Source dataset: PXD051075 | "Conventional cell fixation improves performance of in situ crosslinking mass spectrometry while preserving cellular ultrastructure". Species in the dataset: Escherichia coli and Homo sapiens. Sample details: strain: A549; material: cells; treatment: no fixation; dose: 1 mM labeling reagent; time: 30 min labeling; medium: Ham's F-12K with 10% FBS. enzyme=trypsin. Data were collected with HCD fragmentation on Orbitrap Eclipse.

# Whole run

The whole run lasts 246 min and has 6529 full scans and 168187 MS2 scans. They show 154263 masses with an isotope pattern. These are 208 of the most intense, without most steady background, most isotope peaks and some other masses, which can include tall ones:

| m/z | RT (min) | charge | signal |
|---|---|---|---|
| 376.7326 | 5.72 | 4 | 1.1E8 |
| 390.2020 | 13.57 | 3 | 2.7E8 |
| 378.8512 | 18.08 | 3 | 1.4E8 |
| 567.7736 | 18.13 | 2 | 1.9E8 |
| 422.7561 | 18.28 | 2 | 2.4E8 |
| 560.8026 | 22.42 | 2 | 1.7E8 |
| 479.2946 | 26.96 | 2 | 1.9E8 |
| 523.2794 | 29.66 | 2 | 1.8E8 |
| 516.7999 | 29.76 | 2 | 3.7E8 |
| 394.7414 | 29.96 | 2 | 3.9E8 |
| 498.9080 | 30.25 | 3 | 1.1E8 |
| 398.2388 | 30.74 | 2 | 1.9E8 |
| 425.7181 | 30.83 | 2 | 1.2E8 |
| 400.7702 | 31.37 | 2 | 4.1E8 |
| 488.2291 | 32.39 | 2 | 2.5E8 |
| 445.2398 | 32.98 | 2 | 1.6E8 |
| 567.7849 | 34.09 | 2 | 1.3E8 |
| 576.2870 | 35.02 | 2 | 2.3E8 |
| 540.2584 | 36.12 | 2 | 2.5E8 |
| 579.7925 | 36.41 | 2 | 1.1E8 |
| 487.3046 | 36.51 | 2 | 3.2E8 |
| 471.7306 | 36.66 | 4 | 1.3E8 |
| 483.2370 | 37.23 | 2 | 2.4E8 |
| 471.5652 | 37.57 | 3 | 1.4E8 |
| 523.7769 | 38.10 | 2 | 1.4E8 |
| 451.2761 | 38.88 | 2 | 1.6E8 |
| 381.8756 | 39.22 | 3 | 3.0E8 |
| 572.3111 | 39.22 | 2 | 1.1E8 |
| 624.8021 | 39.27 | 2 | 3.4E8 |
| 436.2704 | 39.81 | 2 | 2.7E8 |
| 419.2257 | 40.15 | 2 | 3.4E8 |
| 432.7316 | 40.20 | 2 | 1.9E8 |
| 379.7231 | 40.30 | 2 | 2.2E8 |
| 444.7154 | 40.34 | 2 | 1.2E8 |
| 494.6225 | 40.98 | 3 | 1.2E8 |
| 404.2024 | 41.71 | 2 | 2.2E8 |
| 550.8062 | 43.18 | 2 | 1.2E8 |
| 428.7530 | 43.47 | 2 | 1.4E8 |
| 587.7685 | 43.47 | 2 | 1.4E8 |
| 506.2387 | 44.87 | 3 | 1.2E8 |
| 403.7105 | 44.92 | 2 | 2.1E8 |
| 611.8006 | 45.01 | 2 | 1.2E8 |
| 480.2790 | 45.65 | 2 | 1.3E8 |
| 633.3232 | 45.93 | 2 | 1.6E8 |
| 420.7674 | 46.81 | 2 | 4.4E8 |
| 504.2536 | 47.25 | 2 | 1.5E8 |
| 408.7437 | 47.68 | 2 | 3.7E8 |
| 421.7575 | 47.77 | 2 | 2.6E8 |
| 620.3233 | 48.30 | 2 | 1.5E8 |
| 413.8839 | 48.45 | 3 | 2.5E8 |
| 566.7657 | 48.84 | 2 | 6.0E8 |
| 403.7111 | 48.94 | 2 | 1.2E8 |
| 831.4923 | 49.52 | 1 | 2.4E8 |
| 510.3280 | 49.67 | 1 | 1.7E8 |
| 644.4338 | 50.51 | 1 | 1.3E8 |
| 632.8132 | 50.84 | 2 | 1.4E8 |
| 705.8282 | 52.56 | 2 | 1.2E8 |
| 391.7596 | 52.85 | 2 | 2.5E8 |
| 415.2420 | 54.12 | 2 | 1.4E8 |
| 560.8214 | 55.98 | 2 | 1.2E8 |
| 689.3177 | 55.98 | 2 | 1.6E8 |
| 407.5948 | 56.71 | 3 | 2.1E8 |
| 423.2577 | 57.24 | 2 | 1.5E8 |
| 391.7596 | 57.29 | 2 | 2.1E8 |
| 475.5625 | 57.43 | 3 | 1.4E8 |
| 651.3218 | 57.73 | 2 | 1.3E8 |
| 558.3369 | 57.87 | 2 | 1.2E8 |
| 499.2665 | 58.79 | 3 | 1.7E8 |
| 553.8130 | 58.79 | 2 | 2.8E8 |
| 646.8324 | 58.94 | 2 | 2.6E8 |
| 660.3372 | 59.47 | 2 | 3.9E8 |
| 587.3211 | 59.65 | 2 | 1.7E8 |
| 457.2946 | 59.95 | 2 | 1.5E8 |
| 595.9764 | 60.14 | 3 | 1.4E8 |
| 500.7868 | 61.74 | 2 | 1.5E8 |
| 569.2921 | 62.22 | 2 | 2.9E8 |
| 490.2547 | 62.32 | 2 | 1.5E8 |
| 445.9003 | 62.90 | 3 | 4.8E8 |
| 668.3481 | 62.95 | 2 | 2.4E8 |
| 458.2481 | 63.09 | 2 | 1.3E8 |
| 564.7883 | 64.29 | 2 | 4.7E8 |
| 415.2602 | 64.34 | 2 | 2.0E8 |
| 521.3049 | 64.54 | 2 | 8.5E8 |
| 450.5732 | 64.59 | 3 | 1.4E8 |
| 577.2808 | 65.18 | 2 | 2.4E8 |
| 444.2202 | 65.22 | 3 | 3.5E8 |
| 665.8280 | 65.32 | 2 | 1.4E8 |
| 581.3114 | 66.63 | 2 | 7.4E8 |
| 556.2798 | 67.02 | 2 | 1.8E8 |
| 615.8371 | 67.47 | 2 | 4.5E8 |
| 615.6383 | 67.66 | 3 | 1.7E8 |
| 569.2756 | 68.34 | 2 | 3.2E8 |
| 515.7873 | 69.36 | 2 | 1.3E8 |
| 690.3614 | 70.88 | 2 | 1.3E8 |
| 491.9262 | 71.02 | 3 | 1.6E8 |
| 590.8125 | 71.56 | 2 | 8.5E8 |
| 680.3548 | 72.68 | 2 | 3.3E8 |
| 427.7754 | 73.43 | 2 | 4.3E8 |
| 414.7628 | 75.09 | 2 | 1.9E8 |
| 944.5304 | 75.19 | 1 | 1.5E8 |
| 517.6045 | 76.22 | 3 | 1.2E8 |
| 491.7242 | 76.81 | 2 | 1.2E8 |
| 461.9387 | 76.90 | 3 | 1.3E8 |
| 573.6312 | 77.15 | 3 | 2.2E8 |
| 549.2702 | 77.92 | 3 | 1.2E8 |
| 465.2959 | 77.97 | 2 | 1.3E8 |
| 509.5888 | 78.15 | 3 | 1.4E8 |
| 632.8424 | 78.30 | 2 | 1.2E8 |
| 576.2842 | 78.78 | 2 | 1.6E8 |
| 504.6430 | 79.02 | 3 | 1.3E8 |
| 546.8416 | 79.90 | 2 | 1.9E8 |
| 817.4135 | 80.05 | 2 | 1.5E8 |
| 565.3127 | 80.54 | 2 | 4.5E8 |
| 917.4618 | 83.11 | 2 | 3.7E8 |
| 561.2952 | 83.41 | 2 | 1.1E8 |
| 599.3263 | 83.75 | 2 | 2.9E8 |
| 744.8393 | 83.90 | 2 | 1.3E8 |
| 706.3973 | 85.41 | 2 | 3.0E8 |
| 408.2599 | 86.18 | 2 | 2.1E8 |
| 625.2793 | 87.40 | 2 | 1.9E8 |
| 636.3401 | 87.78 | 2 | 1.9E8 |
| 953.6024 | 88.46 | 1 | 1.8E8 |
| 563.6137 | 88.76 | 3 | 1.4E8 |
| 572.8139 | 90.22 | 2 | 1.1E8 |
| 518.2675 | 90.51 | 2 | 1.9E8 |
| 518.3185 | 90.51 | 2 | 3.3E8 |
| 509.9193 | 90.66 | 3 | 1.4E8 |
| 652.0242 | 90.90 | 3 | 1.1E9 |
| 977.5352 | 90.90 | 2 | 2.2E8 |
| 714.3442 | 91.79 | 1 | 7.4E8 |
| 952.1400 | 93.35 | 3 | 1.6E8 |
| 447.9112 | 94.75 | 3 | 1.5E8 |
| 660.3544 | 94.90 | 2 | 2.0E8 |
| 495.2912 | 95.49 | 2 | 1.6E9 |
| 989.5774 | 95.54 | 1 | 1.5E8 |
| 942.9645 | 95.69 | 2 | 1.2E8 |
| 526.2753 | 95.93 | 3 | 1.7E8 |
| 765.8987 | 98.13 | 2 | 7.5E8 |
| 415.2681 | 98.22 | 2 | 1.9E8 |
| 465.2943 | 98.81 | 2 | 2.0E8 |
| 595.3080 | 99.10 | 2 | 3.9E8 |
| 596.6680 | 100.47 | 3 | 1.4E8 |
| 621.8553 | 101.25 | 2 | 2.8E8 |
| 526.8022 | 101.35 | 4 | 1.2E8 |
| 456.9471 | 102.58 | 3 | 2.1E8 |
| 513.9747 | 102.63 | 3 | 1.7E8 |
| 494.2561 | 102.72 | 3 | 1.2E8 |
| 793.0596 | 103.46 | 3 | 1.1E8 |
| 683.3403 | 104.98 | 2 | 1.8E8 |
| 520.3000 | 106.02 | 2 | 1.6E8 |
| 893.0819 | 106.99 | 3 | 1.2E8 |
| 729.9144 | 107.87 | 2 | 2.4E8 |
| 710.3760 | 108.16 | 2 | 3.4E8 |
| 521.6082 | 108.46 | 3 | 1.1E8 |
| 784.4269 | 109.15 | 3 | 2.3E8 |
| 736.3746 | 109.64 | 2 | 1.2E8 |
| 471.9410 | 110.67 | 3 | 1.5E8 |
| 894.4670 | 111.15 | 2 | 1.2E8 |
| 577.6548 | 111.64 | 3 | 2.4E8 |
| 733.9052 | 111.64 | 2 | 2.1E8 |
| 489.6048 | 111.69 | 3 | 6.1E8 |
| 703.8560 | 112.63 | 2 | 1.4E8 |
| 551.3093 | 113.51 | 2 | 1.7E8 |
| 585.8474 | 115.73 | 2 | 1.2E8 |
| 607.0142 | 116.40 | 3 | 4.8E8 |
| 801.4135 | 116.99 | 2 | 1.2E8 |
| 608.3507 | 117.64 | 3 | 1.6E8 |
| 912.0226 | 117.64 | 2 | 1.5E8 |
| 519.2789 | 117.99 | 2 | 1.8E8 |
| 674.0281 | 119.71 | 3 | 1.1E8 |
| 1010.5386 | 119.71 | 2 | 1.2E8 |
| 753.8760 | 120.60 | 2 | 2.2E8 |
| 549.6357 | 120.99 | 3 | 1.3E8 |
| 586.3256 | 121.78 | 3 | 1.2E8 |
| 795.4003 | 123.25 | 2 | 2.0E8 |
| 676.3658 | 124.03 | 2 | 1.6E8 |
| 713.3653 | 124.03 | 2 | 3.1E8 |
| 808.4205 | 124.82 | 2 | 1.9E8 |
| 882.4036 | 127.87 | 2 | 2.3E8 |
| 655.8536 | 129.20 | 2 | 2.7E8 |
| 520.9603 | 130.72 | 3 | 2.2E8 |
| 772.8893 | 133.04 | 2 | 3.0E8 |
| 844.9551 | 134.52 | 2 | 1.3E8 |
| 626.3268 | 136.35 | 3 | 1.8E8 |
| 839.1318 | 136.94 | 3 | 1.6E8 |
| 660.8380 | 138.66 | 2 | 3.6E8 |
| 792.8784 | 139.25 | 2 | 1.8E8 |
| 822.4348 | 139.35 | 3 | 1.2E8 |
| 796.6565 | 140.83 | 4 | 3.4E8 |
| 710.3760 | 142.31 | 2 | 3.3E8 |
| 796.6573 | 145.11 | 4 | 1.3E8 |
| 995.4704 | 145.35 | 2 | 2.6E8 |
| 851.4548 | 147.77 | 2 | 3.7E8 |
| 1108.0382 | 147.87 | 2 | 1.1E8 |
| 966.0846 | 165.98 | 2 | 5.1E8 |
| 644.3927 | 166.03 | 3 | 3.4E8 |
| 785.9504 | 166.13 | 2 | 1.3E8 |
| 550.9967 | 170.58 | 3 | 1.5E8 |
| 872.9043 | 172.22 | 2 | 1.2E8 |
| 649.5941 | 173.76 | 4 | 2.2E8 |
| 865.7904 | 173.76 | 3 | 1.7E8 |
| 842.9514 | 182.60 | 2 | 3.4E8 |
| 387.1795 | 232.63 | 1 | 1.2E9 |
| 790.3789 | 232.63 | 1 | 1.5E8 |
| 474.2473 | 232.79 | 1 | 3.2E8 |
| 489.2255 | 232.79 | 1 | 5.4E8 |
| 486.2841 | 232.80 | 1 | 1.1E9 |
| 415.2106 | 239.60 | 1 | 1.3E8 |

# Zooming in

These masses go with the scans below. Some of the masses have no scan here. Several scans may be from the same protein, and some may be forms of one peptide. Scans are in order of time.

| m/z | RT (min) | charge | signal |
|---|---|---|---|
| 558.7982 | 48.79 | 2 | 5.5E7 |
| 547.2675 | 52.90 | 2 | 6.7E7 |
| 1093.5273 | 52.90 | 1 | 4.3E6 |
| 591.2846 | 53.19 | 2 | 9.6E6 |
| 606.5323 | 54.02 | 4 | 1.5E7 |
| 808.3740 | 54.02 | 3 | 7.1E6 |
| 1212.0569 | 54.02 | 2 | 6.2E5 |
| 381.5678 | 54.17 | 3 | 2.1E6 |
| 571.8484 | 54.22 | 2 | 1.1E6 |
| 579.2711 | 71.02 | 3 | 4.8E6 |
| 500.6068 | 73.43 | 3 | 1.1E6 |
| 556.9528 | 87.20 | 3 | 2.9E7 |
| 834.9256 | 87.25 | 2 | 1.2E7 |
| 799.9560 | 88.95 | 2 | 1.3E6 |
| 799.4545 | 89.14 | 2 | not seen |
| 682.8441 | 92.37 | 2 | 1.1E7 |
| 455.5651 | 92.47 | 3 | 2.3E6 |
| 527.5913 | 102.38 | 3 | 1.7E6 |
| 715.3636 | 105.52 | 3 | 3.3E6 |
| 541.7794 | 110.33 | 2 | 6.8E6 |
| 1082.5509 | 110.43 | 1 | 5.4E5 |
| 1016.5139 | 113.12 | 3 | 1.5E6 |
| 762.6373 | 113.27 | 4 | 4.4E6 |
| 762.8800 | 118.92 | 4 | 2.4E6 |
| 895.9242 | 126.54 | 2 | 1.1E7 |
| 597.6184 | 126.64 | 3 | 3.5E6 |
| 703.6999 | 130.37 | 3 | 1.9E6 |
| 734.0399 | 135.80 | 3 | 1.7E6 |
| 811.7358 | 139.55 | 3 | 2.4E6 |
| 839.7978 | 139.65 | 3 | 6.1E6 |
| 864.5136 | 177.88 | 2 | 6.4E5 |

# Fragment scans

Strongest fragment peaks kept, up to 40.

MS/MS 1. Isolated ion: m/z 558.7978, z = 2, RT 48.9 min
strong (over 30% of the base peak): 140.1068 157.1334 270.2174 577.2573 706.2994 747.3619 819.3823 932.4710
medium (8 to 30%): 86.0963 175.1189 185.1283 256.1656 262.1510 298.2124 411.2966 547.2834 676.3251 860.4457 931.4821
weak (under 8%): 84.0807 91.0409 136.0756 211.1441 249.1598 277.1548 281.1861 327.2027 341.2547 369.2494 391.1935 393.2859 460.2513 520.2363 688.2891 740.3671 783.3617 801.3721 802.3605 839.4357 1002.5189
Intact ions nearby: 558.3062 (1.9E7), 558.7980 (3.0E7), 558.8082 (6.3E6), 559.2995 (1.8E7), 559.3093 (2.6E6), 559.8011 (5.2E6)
Labelled peaks:
86.10 → immonium L/I
157.13 → a1+
175.12 → y1+
262.15 → y2+
270.22 → a2+
281.19 → b2-NH3+
298.21 → b2+
391.19 → y3+
393.29 → b3-H2O+
411.30 → b3+
520.24 → y4+
577.26 → y5+
688.29 → y6-H2O+
706.30 → y6+
801.37 → y7-H2O+
802.36 → y7-NH3+
819.38 → y7+
932.47 → y8+
Putative IDs: {"K[+56.0262]LLEGEESR": 0.75, "[+56.0262]-KLLEGEESR": 0.15}
Same sequence; the site is what is uncertain.
Source protein: Vimentin (VIM, P08670) (or a close relative)

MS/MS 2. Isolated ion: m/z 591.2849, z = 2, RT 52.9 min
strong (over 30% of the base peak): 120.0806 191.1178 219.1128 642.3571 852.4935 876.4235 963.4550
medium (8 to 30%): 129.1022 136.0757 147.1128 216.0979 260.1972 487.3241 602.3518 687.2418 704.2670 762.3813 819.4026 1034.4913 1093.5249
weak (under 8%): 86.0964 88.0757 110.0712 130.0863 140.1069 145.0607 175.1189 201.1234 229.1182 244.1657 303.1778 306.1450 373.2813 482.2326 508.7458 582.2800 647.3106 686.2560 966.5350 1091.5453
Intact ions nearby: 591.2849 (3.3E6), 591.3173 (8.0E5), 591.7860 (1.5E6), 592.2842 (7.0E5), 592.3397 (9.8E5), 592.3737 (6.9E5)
Labelled peaks:
86.10 → immonium L/I
120.08 → immonium F
129.10 → y1-H2O+
130.09 → y1-NH3+
145.06 → int(SG)
147.11 → y1+
191.12 → a2+
216.10 → int(ASG)
219.11 → b2+
260.20 → y2+
306.15 → b3+
373.28 → y3+
482.23 → y9++
487.32 → y4+
508.75 → y10-H2O++
582.28 → precursor-H2O++
602.35 → y5+
762.38 → y6+
819.40 → y7+
876.42 → y8+
963.46 → y9+
1034.49 → y10+
Putative IDs: {"FASGGC[+57.0215]DNLIK": 0.99}
Source protein: Protein SEC13 homolog (SEC13, P55735)

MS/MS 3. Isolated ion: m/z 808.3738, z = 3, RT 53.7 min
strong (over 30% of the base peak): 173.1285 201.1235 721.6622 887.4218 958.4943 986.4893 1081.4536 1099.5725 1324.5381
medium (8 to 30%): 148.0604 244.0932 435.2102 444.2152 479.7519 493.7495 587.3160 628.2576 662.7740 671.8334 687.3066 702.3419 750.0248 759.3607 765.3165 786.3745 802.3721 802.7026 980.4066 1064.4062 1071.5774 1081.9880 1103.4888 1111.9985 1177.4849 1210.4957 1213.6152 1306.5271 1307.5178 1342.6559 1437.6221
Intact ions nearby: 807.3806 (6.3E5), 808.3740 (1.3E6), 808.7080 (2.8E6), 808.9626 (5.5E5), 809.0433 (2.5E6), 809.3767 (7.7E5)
Labelled peaks:
148.06 → y1+
173.13 → a2+
201.12 → b2+
244.09 → int(NE)
435.21 → b8-H2O++
444.22 → b8++
493.75 → b9++
587.32 → b5+
628.26 → y5+
662.77 → y11++
671.83 → b12++
702.34 → b6+
759.36 → b7+
765.32 → y6+
802.37 → precursor-H2O+++
802.70 → precursor-NH3+++
887.42 → b8+
958.49 → a9+
980.41 → y8+
986.49 → b9+
1071.58 → a10+
1081.45 → y9+
1081.99 → b19++
1099.57 → b10+
1103.49 → y19-NH3++
1112.00 → y19++
1210.50 → y10+
1213.62 → b11+
1306.53 → y11-H2O+
1307.52 → y11-NH3+
1324.54 → y11+
1342.66 → b12+
1437.62 → y12+
Putative IDs: {"TVETRDGQVINETSQHHDDLE": 0.99}
Source protein: Vimentin (VIM, P08670)

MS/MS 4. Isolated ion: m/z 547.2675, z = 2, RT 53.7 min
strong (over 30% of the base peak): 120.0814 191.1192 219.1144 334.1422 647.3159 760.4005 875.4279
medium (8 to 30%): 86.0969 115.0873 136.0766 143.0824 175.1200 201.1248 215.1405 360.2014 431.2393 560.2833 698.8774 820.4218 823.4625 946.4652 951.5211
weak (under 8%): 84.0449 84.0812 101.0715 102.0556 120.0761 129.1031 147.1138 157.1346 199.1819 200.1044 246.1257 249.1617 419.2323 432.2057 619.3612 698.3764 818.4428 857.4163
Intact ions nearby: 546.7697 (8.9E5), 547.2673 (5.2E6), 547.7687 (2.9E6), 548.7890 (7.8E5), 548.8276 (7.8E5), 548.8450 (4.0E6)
Labelled peaks:
84.04 → immonium E-H2O
86.10 → immonium L/I
102.06 → immonium E
115.09 → int(AA-CO)
120.08 → immonium F
143.08 → int(AA)
175.12 → y1+
191.12 → a2+
201.12 → int(LS)
219.11 → b2+
334.14 → b3+
360.20 → y3+
431.24 → y4+
560.28 → y5+
647.32 → y6+
760.40 → y7+
857.42 → y8-H2O+
875.43 → y8+
946.47 → y9+
Putative IDs: {"FADLSEAANR": 0.99}
Source protein: Vimentin (VIM, P08670)

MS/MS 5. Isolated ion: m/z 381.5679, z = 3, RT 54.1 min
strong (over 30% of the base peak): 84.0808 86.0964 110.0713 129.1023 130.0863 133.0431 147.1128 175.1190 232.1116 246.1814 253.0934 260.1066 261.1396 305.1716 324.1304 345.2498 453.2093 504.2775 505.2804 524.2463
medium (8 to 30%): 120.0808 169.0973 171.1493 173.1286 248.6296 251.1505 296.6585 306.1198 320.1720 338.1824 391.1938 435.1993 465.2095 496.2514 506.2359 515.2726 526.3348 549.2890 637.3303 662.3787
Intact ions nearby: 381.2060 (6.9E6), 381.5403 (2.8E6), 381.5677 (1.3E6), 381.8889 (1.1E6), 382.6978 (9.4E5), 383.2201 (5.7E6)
Labelled peaks:
84.08 → immonium K-NH3
86.10 → immonium L/I
169.10 → b2-NH3+
175.12 → y1+
391.19 → y3+
504.28 → y4+
526.33 → b5+
Putative IDs: {"KGVQLLLSER": 0.90}
Source protein: Ferroptosis suppressor protein 1 (AIFM2, Q9BRQ8)
Apparently also in the isolation window: SLHDALC[+57.0215]VVK, 3+, precursor 381.21. Ions: y1+ 147.11, y2+ 246.18, b3+ 338.18, y3+ 345.25, b4+ 453.21, y4+ 505.28, b5+ 524.25, b6+ 637.33

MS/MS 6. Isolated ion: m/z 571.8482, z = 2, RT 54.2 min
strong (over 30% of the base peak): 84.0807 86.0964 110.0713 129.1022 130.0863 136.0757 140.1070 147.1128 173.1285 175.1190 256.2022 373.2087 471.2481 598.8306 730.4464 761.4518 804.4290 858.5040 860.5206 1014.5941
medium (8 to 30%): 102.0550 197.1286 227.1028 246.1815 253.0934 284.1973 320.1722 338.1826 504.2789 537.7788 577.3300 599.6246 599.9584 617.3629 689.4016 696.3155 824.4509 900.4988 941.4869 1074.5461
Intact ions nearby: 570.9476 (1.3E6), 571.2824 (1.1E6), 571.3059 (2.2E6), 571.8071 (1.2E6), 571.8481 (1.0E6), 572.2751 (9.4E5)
Labelled peaks:
84.08 → immonium K-NH3
86.10 → immonium L/I
102.06 → immonium E
175.12 → y1+
504.28 → y4+
617.36 → y5+
730.45 → y6+
858.50 → y7+
1014.59 → y9+
Putative IDs: {"KGVQLLLSER": 0.99}
Source protein: Ferroptosis suppressor protein 1 (AIFM2, Q9BRQ8)
Apparently also in the isolation window: SLHDALC[+57.0215]VVK, 2+, precursor 571.31. Ions: y1+ 147.11, y2+ 246.18, b3+ 338.18, y6+ 689.40, y7+ 804.43, y8+ 941.49

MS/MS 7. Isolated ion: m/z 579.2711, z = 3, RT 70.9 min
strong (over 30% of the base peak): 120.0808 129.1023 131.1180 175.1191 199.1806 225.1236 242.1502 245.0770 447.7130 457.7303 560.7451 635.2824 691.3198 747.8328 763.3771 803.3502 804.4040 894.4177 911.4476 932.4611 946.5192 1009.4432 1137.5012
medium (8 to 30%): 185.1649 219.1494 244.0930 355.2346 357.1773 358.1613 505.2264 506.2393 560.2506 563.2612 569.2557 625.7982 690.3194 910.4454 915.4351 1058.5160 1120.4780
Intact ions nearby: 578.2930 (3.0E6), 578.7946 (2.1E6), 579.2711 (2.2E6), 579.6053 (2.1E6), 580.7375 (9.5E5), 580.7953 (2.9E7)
Labelled peaks:
175.12 → y1+
225.12 → b2-NH3+
242.15 → b2+
244.09 → int(QD)
245.08 → int(DE)
357.18 → b3+
358.16 → int(DEI)
447.71 → y7++
505.23 → y8++
506.24 → y4+
560.25 → y9-H2O++
560.75 → y9-NH3++
569.26 → y9++
625.80 → y10++
635.28 → y5+
690.32 → y11++
747.83 → y12++
763.38 → y6+
803.35 → y13-NH3++
894.42 → y7+
1009.44 → y8+
1120.48 → y9-NH3+
1137.50 → y9+
Putative IDs: {"LQDEIQN[+0.9840]MKEEMAR": 0.99}
Source protein: Vimentin (VIM, P08670)

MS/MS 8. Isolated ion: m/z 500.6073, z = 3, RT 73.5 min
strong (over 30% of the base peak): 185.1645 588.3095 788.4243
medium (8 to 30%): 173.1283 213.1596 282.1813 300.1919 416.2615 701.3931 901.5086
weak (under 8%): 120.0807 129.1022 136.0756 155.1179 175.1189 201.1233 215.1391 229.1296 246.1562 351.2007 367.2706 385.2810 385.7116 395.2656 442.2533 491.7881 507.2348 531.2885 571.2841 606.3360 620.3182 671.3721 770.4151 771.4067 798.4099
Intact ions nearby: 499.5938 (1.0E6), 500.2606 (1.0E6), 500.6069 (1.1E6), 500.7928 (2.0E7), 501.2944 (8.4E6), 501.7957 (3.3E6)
Labelled peaks:
175.12 → y1+
185.16 → a2+
213.16 → b2+
Putative IDs: {"VLELENELQKER": 0.60}
Source protein: Huntingtin-interacting protein 1 (HIP1, O00291), if the peptide is right
Apparently also in the isolation window: VLSIGDGIAR, 2+, precursor 500.79. Ions: y2+ 246.16, b3+ 300.19, y4+ 416.26, y5+ 531.29, y6+ 588.31, y7+ 701.39, y8+ 788.42, y9+ 901.51

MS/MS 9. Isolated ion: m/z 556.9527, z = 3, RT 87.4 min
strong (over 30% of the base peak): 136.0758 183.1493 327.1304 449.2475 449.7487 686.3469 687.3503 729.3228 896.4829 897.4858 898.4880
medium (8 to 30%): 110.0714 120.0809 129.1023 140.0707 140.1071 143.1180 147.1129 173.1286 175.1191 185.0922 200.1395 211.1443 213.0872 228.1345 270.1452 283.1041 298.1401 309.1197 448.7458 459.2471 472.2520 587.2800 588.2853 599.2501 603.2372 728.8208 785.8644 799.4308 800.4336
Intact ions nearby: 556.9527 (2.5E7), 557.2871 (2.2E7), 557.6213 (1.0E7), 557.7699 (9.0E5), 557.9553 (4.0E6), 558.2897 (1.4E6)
Labelled peaks:
110.07 → immonium H
129.10 → y1-H2O+
147.11 → y1+
213.09 → b2-H2O+
327.13 → b3-H2O+
448.75 → y8++
472.25 → y4+
587.28 → y5+
686.35 → y6+
799.43 → y7+
896.48 → y8+
Putative IDs: {"ETNLDSLPLVDTHSK": 0.90}
Source protein: Vimentin (VIM, P08670)

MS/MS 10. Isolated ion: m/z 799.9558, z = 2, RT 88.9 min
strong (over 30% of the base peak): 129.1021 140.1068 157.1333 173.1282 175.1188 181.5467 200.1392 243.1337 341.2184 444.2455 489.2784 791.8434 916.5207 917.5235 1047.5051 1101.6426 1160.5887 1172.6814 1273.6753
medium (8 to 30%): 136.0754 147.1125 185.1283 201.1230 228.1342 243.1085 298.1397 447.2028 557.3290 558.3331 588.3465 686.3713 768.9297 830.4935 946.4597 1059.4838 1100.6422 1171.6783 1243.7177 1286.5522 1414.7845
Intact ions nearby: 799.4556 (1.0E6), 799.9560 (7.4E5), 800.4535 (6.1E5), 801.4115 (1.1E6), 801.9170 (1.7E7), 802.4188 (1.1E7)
Labelled peaks:
157.13 → a2+
175.12 → y1+
185.13 → b2+
243.11 → int(GNA)
341.22 → int(QIV)
489.28 → y4+
588.35 → y5+
916.52 → y8+
917.52 → y8+ isotope
1100.64 → y9+
1101.64 → y9+ isotope
1171.68 → y10+
1172.68 → y10+ isotope
Putative IDs: {"AIGNAAK[+56.0262]SQIVTNVR via the M+1 peak": 0.90}
Source protein: Heat shock 70 kDa protein 4L (HSPA4L, O95757)

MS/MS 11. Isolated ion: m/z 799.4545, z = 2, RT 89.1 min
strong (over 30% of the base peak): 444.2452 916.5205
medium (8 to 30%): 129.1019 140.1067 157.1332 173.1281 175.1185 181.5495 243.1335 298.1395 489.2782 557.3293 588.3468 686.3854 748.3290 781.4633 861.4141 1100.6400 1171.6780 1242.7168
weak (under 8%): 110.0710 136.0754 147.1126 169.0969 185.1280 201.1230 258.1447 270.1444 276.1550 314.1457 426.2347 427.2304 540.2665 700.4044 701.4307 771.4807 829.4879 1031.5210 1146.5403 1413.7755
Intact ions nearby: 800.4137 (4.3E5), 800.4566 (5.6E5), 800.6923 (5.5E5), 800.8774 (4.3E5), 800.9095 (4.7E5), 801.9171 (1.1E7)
Labelled peaks:
157.13 → a2+
175.12 → y1+
185.13 → b2+
314.15 → int(GNAA)
427.23 → b5+
489.28 → y4+
588.35 → y5+
701.43 → y6+
829.49 → y7+
916.52 → y8+
1100.64 → y9+
1171.68 → y10+
1242.72 → y11+
1413.78 → y13+
Putative IDs: {"AIGNAAK[+56.0262]SQIVTNVR": 0.90}
Source protein: Heat shock 70 kDa protein 4L (HSPA4L, O95757)

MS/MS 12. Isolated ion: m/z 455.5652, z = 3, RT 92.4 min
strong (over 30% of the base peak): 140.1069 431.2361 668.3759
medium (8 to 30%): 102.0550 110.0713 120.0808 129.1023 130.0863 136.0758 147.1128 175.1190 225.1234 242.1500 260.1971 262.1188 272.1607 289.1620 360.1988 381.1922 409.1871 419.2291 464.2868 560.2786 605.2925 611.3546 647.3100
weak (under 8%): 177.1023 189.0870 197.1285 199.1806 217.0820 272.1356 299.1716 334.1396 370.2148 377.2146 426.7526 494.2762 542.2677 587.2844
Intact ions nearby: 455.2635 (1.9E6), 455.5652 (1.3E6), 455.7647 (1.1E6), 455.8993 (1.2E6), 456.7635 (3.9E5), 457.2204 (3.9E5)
Compared with scan 4, the neutral mass is about 271.15 Da heavier. Recurring here: scan 4's y1+, y3+, y4+, y5+ and y6+. Shifted by that mass: that scan's b3+ to 605.29 (b5+ here).
Labelled peaks:
102.06 → immonium E
120.08 → immonium F
175.12 → y1+
272.14 → y2-NH3+
272.16 → b2+
289.16 → y2+
334.14 → int(FAD)
360.20 → y3+
419.23 → b3+
431.24 → y4+
542.27 → y5-H2O+
560.28 → y5+
587.28 → b5-H2O+
605.29 → b5+
647.31 → y6+
Putative IDs: {"SK[+56.0262]FADLSEAANR": 0.90}
Source protein: Vimentin (VIM, P08670)

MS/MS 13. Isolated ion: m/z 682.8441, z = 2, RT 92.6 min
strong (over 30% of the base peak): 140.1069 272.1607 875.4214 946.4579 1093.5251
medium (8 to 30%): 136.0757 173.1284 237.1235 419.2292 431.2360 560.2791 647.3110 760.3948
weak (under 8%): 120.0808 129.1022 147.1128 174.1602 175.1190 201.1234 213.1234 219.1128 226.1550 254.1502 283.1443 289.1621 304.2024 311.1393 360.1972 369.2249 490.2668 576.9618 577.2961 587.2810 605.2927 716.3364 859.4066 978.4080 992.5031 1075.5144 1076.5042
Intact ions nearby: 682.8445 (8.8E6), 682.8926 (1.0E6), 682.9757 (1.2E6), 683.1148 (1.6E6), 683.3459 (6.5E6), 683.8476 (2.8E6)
The same neutral mass as scan 12, in a different charge state and at about the same time. Shared peaks include scan 12's b3+, b5+, y1+, y2+, y3+, y4+, y5+ and y6+.
Labelled peaks:
120.08 → immonium F
173.13 → int(LS-CO)
175.12 → y1+
201.12 → int(LS)
219.11 → int(FA)
254.15 → b2-H2O+
272.16 → b2+
289.16 → y2+
360.20 → y3+
419.23 → b3+
431.24 → y4+
490.27 → b4+
560.28 → y5+
577.30 → a5+
587.28 → b5-H2O+
605.29 → b5+
647.31 → y6+
760.39 → y7+
875.42 → y8+
946.46 → y9+
1075.51 → y10-H2O+
1076.50 → y10-NH3+
1093.53 → y10+
Putative IDs: {"SK[+56.0262]FADLSEAANR": 0.90}
Source protein: Vimentin (VIM, P08670)

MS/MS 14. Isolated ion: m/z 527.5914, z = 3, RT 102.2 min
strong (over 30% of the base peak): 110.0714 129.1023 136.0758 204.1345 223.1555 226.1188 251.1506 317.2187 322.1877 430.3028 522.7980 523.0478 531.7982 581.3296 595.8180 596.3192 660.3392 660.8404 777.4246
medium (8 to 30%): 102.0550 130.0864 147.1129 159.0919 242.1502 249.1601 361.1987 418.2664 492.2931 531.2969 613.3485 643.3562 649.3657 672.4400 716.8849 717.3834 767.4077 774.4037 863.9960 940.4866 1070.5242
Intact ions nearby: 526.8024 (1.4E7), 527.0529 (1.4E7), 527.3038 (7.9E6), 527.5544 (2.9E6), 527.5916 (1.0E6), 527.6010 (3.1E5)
Labelled peaks:
102.06 → immonium E
129.10 → y1-H2O+
130.09 → y1-NH3+
136.08 → immonium Y
147.11 → y1+
159.09 → immonium W
418.27 → y3+
581.33 → y4+
767.41 → y5+
Putative IDs: {"NLQEAEEWYK[+56.0262]SK": 0.40}
Source protein: Vimentin (VIM, P08670) (or a close relative), if the peptide is right

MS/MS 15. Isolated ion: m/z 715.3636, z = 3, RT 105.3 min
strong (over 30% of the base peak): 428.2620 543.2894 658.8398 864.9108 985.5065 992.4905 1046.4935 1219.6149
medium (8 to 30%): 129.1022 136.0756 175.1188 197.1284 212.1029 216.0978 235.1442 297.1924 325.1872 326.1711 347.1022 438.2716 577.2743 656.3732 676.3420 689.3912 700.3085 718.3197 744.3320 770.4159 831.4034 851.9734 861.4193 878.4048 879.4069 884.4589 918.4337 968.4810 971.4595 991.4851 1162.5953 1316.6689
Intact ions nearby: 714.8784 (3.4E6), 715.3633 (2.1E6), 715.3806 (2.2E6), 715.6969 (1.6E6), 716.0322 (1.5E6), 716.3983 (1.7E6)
Labelled peaks:
175.12 → y1+
326.17 → int(IDP)
347.10 → int(C[+57.0215]AD)
428.26 → y4+
543.29 → y5+
656.37 → y6+
700.31 → b7-H2O+
718.32 → b7+
770.42 → y7+
831.40 → b8+
884.46 → y8+
918.43 → b9+
968.48 → y9-NH3+
985.51 → y9+
1046.49 → b10+
Putative IDs: {"KAC[+57.0215]ADATLSQITNNIDPVGR": 0.99}
Source protein: Guanine nucleotide-binding protein G(I)/G(S)/G(T) subunit beta-1 (GNB1, P62873)
Apparently also in the isolation window: IPGGIIEDSC[+57.0215]VLR, 2+, precursor 714.88. Ions: b4+ 325.19, b5+ 438.27, y7+ 878.40, y8+ 991.49

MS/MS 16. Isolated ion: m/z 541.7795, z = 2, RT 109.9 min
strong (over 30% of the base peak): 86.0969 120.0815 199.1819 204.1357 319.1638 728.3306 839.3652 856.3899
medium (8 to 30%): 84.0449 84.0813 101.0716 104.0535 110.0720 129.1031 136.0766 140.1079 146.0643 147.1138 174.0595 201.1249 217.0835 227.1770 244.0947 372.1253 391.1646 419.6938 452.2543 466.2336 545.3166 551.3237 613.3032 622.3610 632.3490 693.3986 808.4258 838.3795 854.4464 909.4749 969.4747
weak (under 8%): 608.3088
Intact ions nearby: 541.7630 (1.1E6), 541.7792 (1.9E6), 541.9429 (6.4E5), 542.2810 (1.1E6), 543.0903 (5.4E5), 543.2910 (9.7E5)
Labelled peaks:
84.08 → immonium K-NH3
86.10 → immonium L/I
120.08 → immonium F
129.10 → y1-H2O+
147.11 → y1+
201.12 → a2+
608.31 → y5+
854.45 → y7+
Putative IDs: {"DLFVSTSWK": 0.90}
Source protein: Ferroptosis suppressor protein 1 (AIFM2, Q9BRQ8)

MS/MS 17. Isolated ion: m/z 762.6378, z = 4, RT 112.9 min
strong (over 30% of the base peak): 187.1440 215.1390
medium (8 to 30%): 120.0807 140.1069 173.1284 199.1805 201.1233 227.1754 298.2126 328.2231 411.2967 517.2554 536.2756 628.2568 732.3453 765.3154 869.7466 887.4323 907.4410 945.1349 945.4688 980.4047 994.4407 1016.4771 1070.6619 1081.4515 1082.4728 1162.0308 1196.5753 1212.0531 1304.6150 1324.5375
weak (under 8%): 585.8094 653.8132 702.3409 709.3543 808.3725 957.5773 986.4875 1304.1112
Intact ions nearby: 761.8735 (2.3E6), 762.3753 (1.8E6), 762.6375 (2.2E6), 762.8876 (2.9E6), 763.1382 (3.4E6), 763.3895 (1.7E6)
Labelled peaks:
173.13 → int(TV-CO)
187.14 → a2+
199.18 → int(LL-CO)
201.12 → int(TV)
215.14 → b2+
227.18 → int(LL)
298.21 → int(IK[+56.0262])
328.22 → b3+
411.30 → int(LIK[+56.0262])
628.26 → y5+
765.32 → y6+
808.37 → y21+++
869.75 → y22+++
907.44 → y23+++
945.13 → y24+++
945.47 → y24+++ isotope
980.40 → y8+
1081.45 → y9+
1212.05 → y21++
1304.11 → y22++
1304.62 → y22++ isotope
1324.54 → y11+
Putative IDs: {"TLLIK[+56.0262]TVETRDGQVINETSQHHDDLE": 0.40}
Source protein: Vimentin (VIM, P08670), if the peptide is right

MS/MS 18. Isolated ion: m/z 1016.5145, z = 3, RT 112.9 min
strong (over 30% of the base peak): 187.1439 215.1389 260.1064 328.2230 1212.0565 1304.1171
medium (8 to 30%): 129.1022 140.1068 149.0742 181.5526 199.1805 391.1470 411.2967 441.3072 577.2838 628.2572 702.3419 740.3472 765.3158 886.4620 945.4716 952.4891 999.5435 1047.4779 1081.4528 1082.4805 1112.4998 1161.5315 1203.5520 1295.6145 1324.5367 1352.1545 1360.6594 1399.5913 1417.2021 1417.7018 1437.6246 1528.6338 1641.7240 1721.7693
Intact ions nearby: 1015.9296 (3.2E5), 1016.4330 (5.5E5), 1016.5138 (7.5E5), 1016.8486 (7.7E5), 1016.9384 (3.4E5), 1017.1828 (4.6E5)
Labelled peaks:
187.14 → a2+
215.14 → b2+
328.22 → b3+
411.30 → int(LIK[+56.0262])
441.31 → b4+
628.26 → y5+
765.32 → y6+
1047.48 → y18++
1081.45 → y9+
1161.53 → y20++
1203.55 → y21-NH3++
1212.06 → y21++
1295.61 → y22-NH3++
1304.12 → y22++
1324.54 → y11+
1352.15 → y23-NH3++
1360.66 → y23++
1417.20 → y24++
1417.70 → y24++ isotope
1437.62 → y12+
1721.77 → y15+
Putative IDs: {"TLLIK[+56.0262]TVETRDGQVINETSQHHDDLE": 0.40}
Source protein: Vimentin (VIM, P08670), if the peptide is right

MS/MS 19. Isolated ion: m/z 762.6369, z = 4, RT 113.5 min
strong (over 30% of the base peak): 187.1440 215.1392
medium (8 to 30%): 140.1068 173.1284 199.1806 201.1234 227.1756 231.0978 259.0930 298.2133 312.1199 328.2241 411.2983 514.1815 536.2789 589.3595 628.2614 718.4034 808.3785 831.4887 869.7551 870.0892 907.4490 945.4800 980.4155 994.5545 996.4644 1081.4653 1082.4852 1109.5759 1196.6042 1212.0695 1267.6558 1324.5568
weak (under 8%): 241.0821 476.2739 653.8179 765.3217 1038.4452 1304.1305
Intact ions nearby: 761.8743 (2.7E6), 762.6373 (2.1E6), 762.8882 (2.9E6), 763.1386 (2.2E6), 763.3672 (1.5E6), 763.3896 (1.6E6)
Labelled peaks:
173.13 → int(TV-CO)
187.14 → a2+
199.18 → int(LL-CO)
201.12 → int(TV)
215.14 → b2+
227.18 → int(LL)
231.10 → int(ET)
298.21 → int(IK[+56.0262])
328.22 → b3+
411.30 → int(LIK[+56.0262])
628.26 → y5+
765.32 → y6+
808.38 → y21+++
869.76 → y22+++
870.09 → y22+++ isotope
907.45 → y23+++
980.42 → y8+
1081.47 → y9+
1212.07 → y21++
1304.13 → y22++
1324.56 → y11+
Putative IDs: {"TLLIK[+56.0262]TVETRDGQVINETSQHHDDLE": 0.40}
Source protein: Vimentin (VIM, P08670), if the peptide is right

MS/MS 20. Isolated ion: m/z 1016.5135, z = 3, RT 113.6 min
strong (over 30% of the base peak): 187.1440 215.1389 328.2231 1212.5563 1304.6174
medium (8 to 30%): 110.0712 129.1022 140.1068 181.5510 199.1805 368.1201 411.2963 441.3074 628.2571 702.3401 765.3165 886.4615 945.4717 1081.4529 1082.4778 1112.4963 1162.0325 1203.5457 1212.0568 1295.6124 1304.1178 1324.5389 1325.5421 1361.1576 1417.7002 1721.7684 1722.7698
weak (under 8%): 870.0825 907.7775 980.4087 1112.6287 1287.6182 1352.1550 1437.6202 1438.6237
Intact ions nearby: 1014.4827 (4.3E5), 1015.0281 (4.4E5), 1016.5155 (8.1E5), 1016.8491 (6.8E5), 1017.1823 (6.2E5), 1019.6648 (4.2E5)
Labelled peaks:
110.07 → immonium H
187.14 → a2+
215.14 → b2+
328.22 → b3+
368.12 → int(HDD)
411.30 → int(LIK[+56.0262])
441.31 → b4+
628.26 → y5+
765.32 → y6+
980.41 → y8+
1081.45 → y9+
1203.55 → y21-NH3++
1212.06 → y21++
1295.61 → y22-NH3++
1304.12 → y22++
1324.54 → y11+
1325.54 → y11+ isotope
1352.16 → y23-NH3++
1437.62 → y12+
1438.62 → y12+ isotope
1721.77 → y15+
1722.77 → y15+ isotope
Putative IDs: {"TLLIK[+56.0262]TVETRDGQVINETSQHHDDLE": 0.40}
Source protein: Vimentin (VIM, P08670), if the peptide is right

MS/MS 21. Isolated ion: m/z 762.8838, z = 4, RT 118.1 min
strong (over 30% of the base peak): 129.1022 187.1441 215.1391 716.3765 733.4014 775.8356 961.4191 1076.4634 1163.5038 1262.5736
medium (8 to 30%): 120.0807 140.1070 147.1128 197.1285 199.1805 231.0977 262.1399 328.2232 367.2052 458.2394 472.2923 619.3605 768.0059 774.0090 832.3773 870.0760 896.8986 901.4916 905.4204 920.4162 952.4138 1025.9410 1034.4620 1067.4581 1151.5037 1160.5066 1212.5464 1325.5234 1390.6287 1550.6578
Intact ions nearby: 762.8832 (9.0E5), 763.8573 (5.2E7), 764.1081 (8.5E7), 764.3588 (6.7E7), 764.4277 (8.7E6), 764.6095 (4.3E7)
Labelled peaks: nothing assigned
Putative IDs: no reliable match

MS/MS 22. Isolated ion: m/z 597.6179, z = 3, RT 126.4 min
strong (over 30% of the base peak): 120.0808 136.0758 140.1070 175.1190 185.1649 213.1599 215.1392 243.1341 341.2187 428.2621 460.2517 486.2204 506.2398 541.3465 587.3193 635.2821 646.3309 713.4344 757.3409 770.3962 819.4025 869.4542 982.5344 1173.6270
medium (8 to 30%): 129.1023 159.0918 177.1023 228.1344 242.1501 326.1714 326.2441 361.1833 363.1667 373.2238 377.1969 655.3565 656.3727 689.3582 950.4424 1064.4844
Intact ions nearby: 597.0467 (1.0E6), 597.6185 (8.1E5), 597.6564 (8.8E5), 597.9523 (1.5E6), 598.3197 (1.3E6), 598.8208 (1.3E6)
Compared with scan 7, this peptide measures about 55.04 Da heavier. The peaks in common include scan 7's b2+, y1+, y4+ and y5+. Shifted by that mass: that scan's y8+ to 1064.48.
Labelled peaks:
175.12 → y1+
242.15 → b2+
377.20 → y3+
486.22 → b4+
506.24 → y4+
635.28 → y5+
819.40 → y6+
950.44 → y7+
1064.48 → y8+
Putative IDs: {"LQDEIQNMK[+56.0262]EEMAR": 0.90}
Source protein: Vimentin (VIM, P08670)

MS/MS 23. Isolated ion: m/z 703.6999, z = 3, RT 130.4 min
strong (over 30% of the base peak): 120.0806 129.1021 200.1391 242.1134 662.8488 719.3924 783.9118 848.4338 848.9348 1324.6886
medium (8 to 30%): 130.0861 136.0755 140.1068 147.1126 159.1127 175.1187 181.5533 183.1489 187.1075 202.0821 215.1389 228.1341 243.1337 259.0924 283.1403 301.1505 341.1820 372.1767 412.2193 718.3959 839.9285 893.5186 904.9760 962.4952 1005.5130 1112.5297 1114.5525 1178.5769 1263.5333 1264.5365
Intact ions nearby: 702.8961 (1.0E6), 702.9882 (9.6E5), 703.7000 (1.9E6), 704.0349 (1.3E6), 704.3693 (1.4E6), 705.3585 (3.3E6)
Labelled peaks:
129.10 → y1-H2O+
130.09 → y1-NH3+
136.08 → immonium Y
147.11 → y1+
159.11 → a2+
187.11 → b2+
200.14 → int(NL-CO)
202.08 → int(SN)
215.14 → int(LE-CO)
228.13 → int(NL)
243.13 → int(LE)
259.09 → int(EE)
283.14 → b3-H2O+
301.15 → b3+
372.18 → int(LEE)
662.85 → y10++
719.39 → y11++
783.91 → y12++
848.43 → y13++
848.93 → y13++ isotope
904.98 → y14++
1005.51 → y16++
1114.55 → y8+
1324.69 → y10+
Putative IDs: {"VSNLEELPLNEYREYIK": 0.99}
Source protein: Ferroptosis suppressor protein 1 (AIFM2, Q9BRQ8)

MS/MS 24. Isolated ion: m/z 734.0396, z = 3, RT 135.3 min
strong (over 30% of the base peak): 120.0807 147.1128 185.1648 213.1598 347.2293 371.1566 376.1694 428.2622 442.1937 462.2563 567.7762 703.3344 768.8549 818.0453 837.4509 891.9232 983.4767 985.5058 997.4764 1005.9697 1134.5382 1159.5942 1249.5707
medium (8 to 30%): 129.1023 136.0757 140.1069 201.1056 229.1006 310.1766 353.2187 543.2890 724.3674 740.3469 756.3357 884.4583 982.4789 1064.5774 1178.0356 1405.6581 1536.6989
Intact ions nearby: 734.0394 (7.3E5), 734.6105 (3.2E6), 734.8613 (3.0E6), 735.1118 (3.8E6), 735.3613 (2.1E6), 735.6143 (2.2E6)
Labelled peaks:
428.26 → y4+
543.29 → y5+
756.34 → b7-H2O+
884.46 → y8+
985.51 → y9+
Putative IDs: {"K[+56.0262]AC[+57.0215]ADATLSQITNNIDPVGR": 0.35}
Source protein: Guanine nucleotide-binding protein G(I)/G(S)/G(T) subunit beta-1 (GNB1, P62873), if the peptide is right

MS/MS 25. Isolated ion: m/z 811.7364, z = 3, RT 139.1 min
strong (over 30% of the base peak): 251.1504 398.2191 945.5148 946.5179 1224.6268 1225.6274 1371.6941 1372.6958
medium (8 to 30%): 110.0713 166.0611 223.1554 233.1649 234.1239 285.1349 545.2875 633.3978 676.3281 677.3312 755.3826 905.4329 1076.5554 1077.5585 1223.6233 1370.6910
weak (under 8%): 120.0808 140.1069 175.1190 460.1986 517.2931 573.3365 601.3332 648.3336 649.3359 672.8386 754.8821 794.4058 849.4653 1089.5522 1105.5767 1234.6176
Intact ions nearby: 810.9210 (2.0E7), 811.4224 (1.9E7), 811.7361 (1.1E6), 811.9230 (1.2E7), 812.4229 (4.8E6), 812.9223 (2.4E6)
Labelled peaks:
175.12 → y1+
545.29 → y9++
905.43 → y8+
1089.55 → y9+
1370.69 → y12-H2O+
1371.69 → y12-NH3+
1372.70 → y12-NH3+ isotope
Putative IDs: {"QVQSLTC[+57.0215]EVDALK[+56.0262]GTNESLER": 0.30}
Source protein: Vimentin (VIM, P08670), if the peptide is right

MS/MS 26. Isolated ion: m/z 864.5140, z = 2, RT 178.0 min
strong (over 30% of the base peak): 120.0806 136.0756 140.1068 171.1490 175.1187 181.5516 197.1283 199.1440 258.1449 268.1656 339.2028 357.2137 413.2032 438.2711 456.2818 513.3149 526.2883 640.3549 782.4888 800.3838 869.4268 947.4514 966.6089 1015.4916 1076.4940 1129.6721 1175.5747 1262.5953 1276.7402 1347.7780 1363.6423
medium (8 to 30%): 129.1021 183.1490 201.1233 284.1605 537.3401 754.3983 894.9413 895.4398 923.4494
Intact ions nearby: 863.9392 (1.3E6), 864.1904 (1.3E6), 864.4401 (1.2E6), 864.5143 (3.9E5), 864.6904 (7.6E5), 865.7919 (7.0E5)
Labelled peaks:
120.08 → immonium F
136.08 → immonium Y
175.12 → y1+
268.17 → b3+
339.20 → int(GPLA)
513.31 → y5+
782.49 → y8+
966.61 → y9+
1129.67 → y10+
1276.74 → y11+
1347.78 → y12+
Putative IDs: {"LGPLAFYK[+56.0262]GLVPAGIR": 0.90}
Source protein: Mitochondrial dicarboxylate carrier (SLC25A10, Q9UBX3)

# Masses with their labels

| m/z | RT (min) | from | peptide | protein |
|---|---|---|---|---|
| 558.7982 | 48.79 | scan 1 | K[+56.0262]LLEGEESR (site uncertain) | VIM (or a close relative) |
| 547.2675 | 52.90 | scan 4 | FADLSEAANR | VIM |
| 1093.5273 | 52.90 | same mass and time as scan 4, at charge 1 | FADLSEAANR | VIM |
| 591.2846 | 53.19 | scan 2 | FASGGC[+57.0215]DNLIK | SEC13 |
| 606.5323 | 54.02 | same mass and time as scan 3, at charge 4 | TVETRDGQVINETSQHHDDLE | VIM |
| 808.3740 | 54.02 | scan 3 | TVETRDGQVINETSQHHDDLE | VIM |
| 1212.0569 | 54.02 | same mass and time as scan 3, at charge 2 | TVETRDGQVINETSQHHDDLE | VIM |
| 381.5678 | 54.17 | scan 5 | KGVQLLLSER | AIFM2 |
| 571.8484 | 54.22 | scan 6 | KGVQLLLSER | AIFM2 |
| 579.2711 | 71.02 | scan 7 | LQDEIQN[+0.9840]MKEEMAR | VIM |
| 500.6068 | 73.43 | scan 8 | VLELENELQKER (uncertain) | HIP1, if the peptide is right |
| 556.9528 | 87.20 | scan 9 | ETNLDSLPLVDTHSK | VIM |
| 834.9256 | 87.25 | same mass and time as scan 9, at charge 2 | ETNLDSLPLVDTHSK | VIM |
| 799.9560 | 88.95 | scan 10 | AIGNAAK[+56.0262]SQIVTNVR via the M+1 peak | HSPA4L |
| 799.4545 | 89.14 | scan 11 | AIGNAAK[+56.0262]SQIVTNVR | HSPA4L |
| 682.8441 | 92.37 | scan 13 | SK[+56.0262]FADLSEAANR | VIM |
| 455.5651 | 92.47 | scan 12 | SK[+56.0262]FADLSEAANR | VIM |
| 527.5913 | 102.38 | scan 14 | NLQEAEEWYK[+56.0262]SK (only a guess) | VIM (or a close relative), if the peptide is right |
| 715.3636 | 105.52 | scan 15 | KAC[+57.0215]ADATLSQITNNIDPVGR | GNB1 |
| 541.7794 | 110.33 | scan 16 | DLFVSTSWK | AIFM2 |
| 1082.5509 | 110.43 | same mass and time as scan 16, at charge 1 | DLFVSTSWK | AIFM2 |
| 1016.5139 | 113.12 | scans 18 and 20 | TLLIK[+56.0262]TVETRDGQVINETSQHHDDLE (only a guess) | VIM, if the peptide is right |
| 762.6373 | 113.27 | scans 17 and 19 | TLLIK[+56.0262]TVETRDGQVINETSQHHDDLE (only a guess) | VIM, if the peptide is right |
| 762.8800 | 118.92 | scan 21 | no label | - |
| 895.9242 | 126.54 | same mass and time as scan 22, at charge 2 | LQDEIQNMK[+56.0262]EEMAR | VIM |
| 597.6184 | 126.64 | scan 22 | LQDEIQNMK[+56.0262]EEMAR | VIM |
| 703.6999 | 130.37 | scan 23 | VSNLEELPLNEYREYIK | AIFM2 |
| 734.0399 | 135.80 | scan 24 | K[+56.0262]AC[+57.0215]ADATLSQITNNIDPVGR (only a guess) | GNB1, if the peptide is right |
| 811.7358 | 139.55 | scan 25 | QVQSLTC[+57.0215]EVDALK[+56.0262]GTNESLER (only a guess) | VIM, if the peptide is right |
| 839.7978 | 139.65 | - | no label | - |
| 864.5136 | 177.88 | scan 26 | LGPLAFYK[+56.0262]GLVPAGIR | SLC25A10 |

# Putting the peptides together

- Scans 1, 3, 4, 7, 9, 12, 13 and 22: 6 peptides of Vimentin (VIM, P08670). These scans cover residues 293-304, 365-378, 402-410, 425-439 and 446-466 of its 466 residues. 1 of the peptides could also come from a close relative. Scans 14, 17, 18, 19, 20 and 25 may belong here too.
- Scans 5, 6, 16 and 23: 3 peptides of Ferroptosis suppressor protein 1 (AIFM2, Q9BRQ8). These scans cover residues 199-225 and 358-366 of its 373 residues.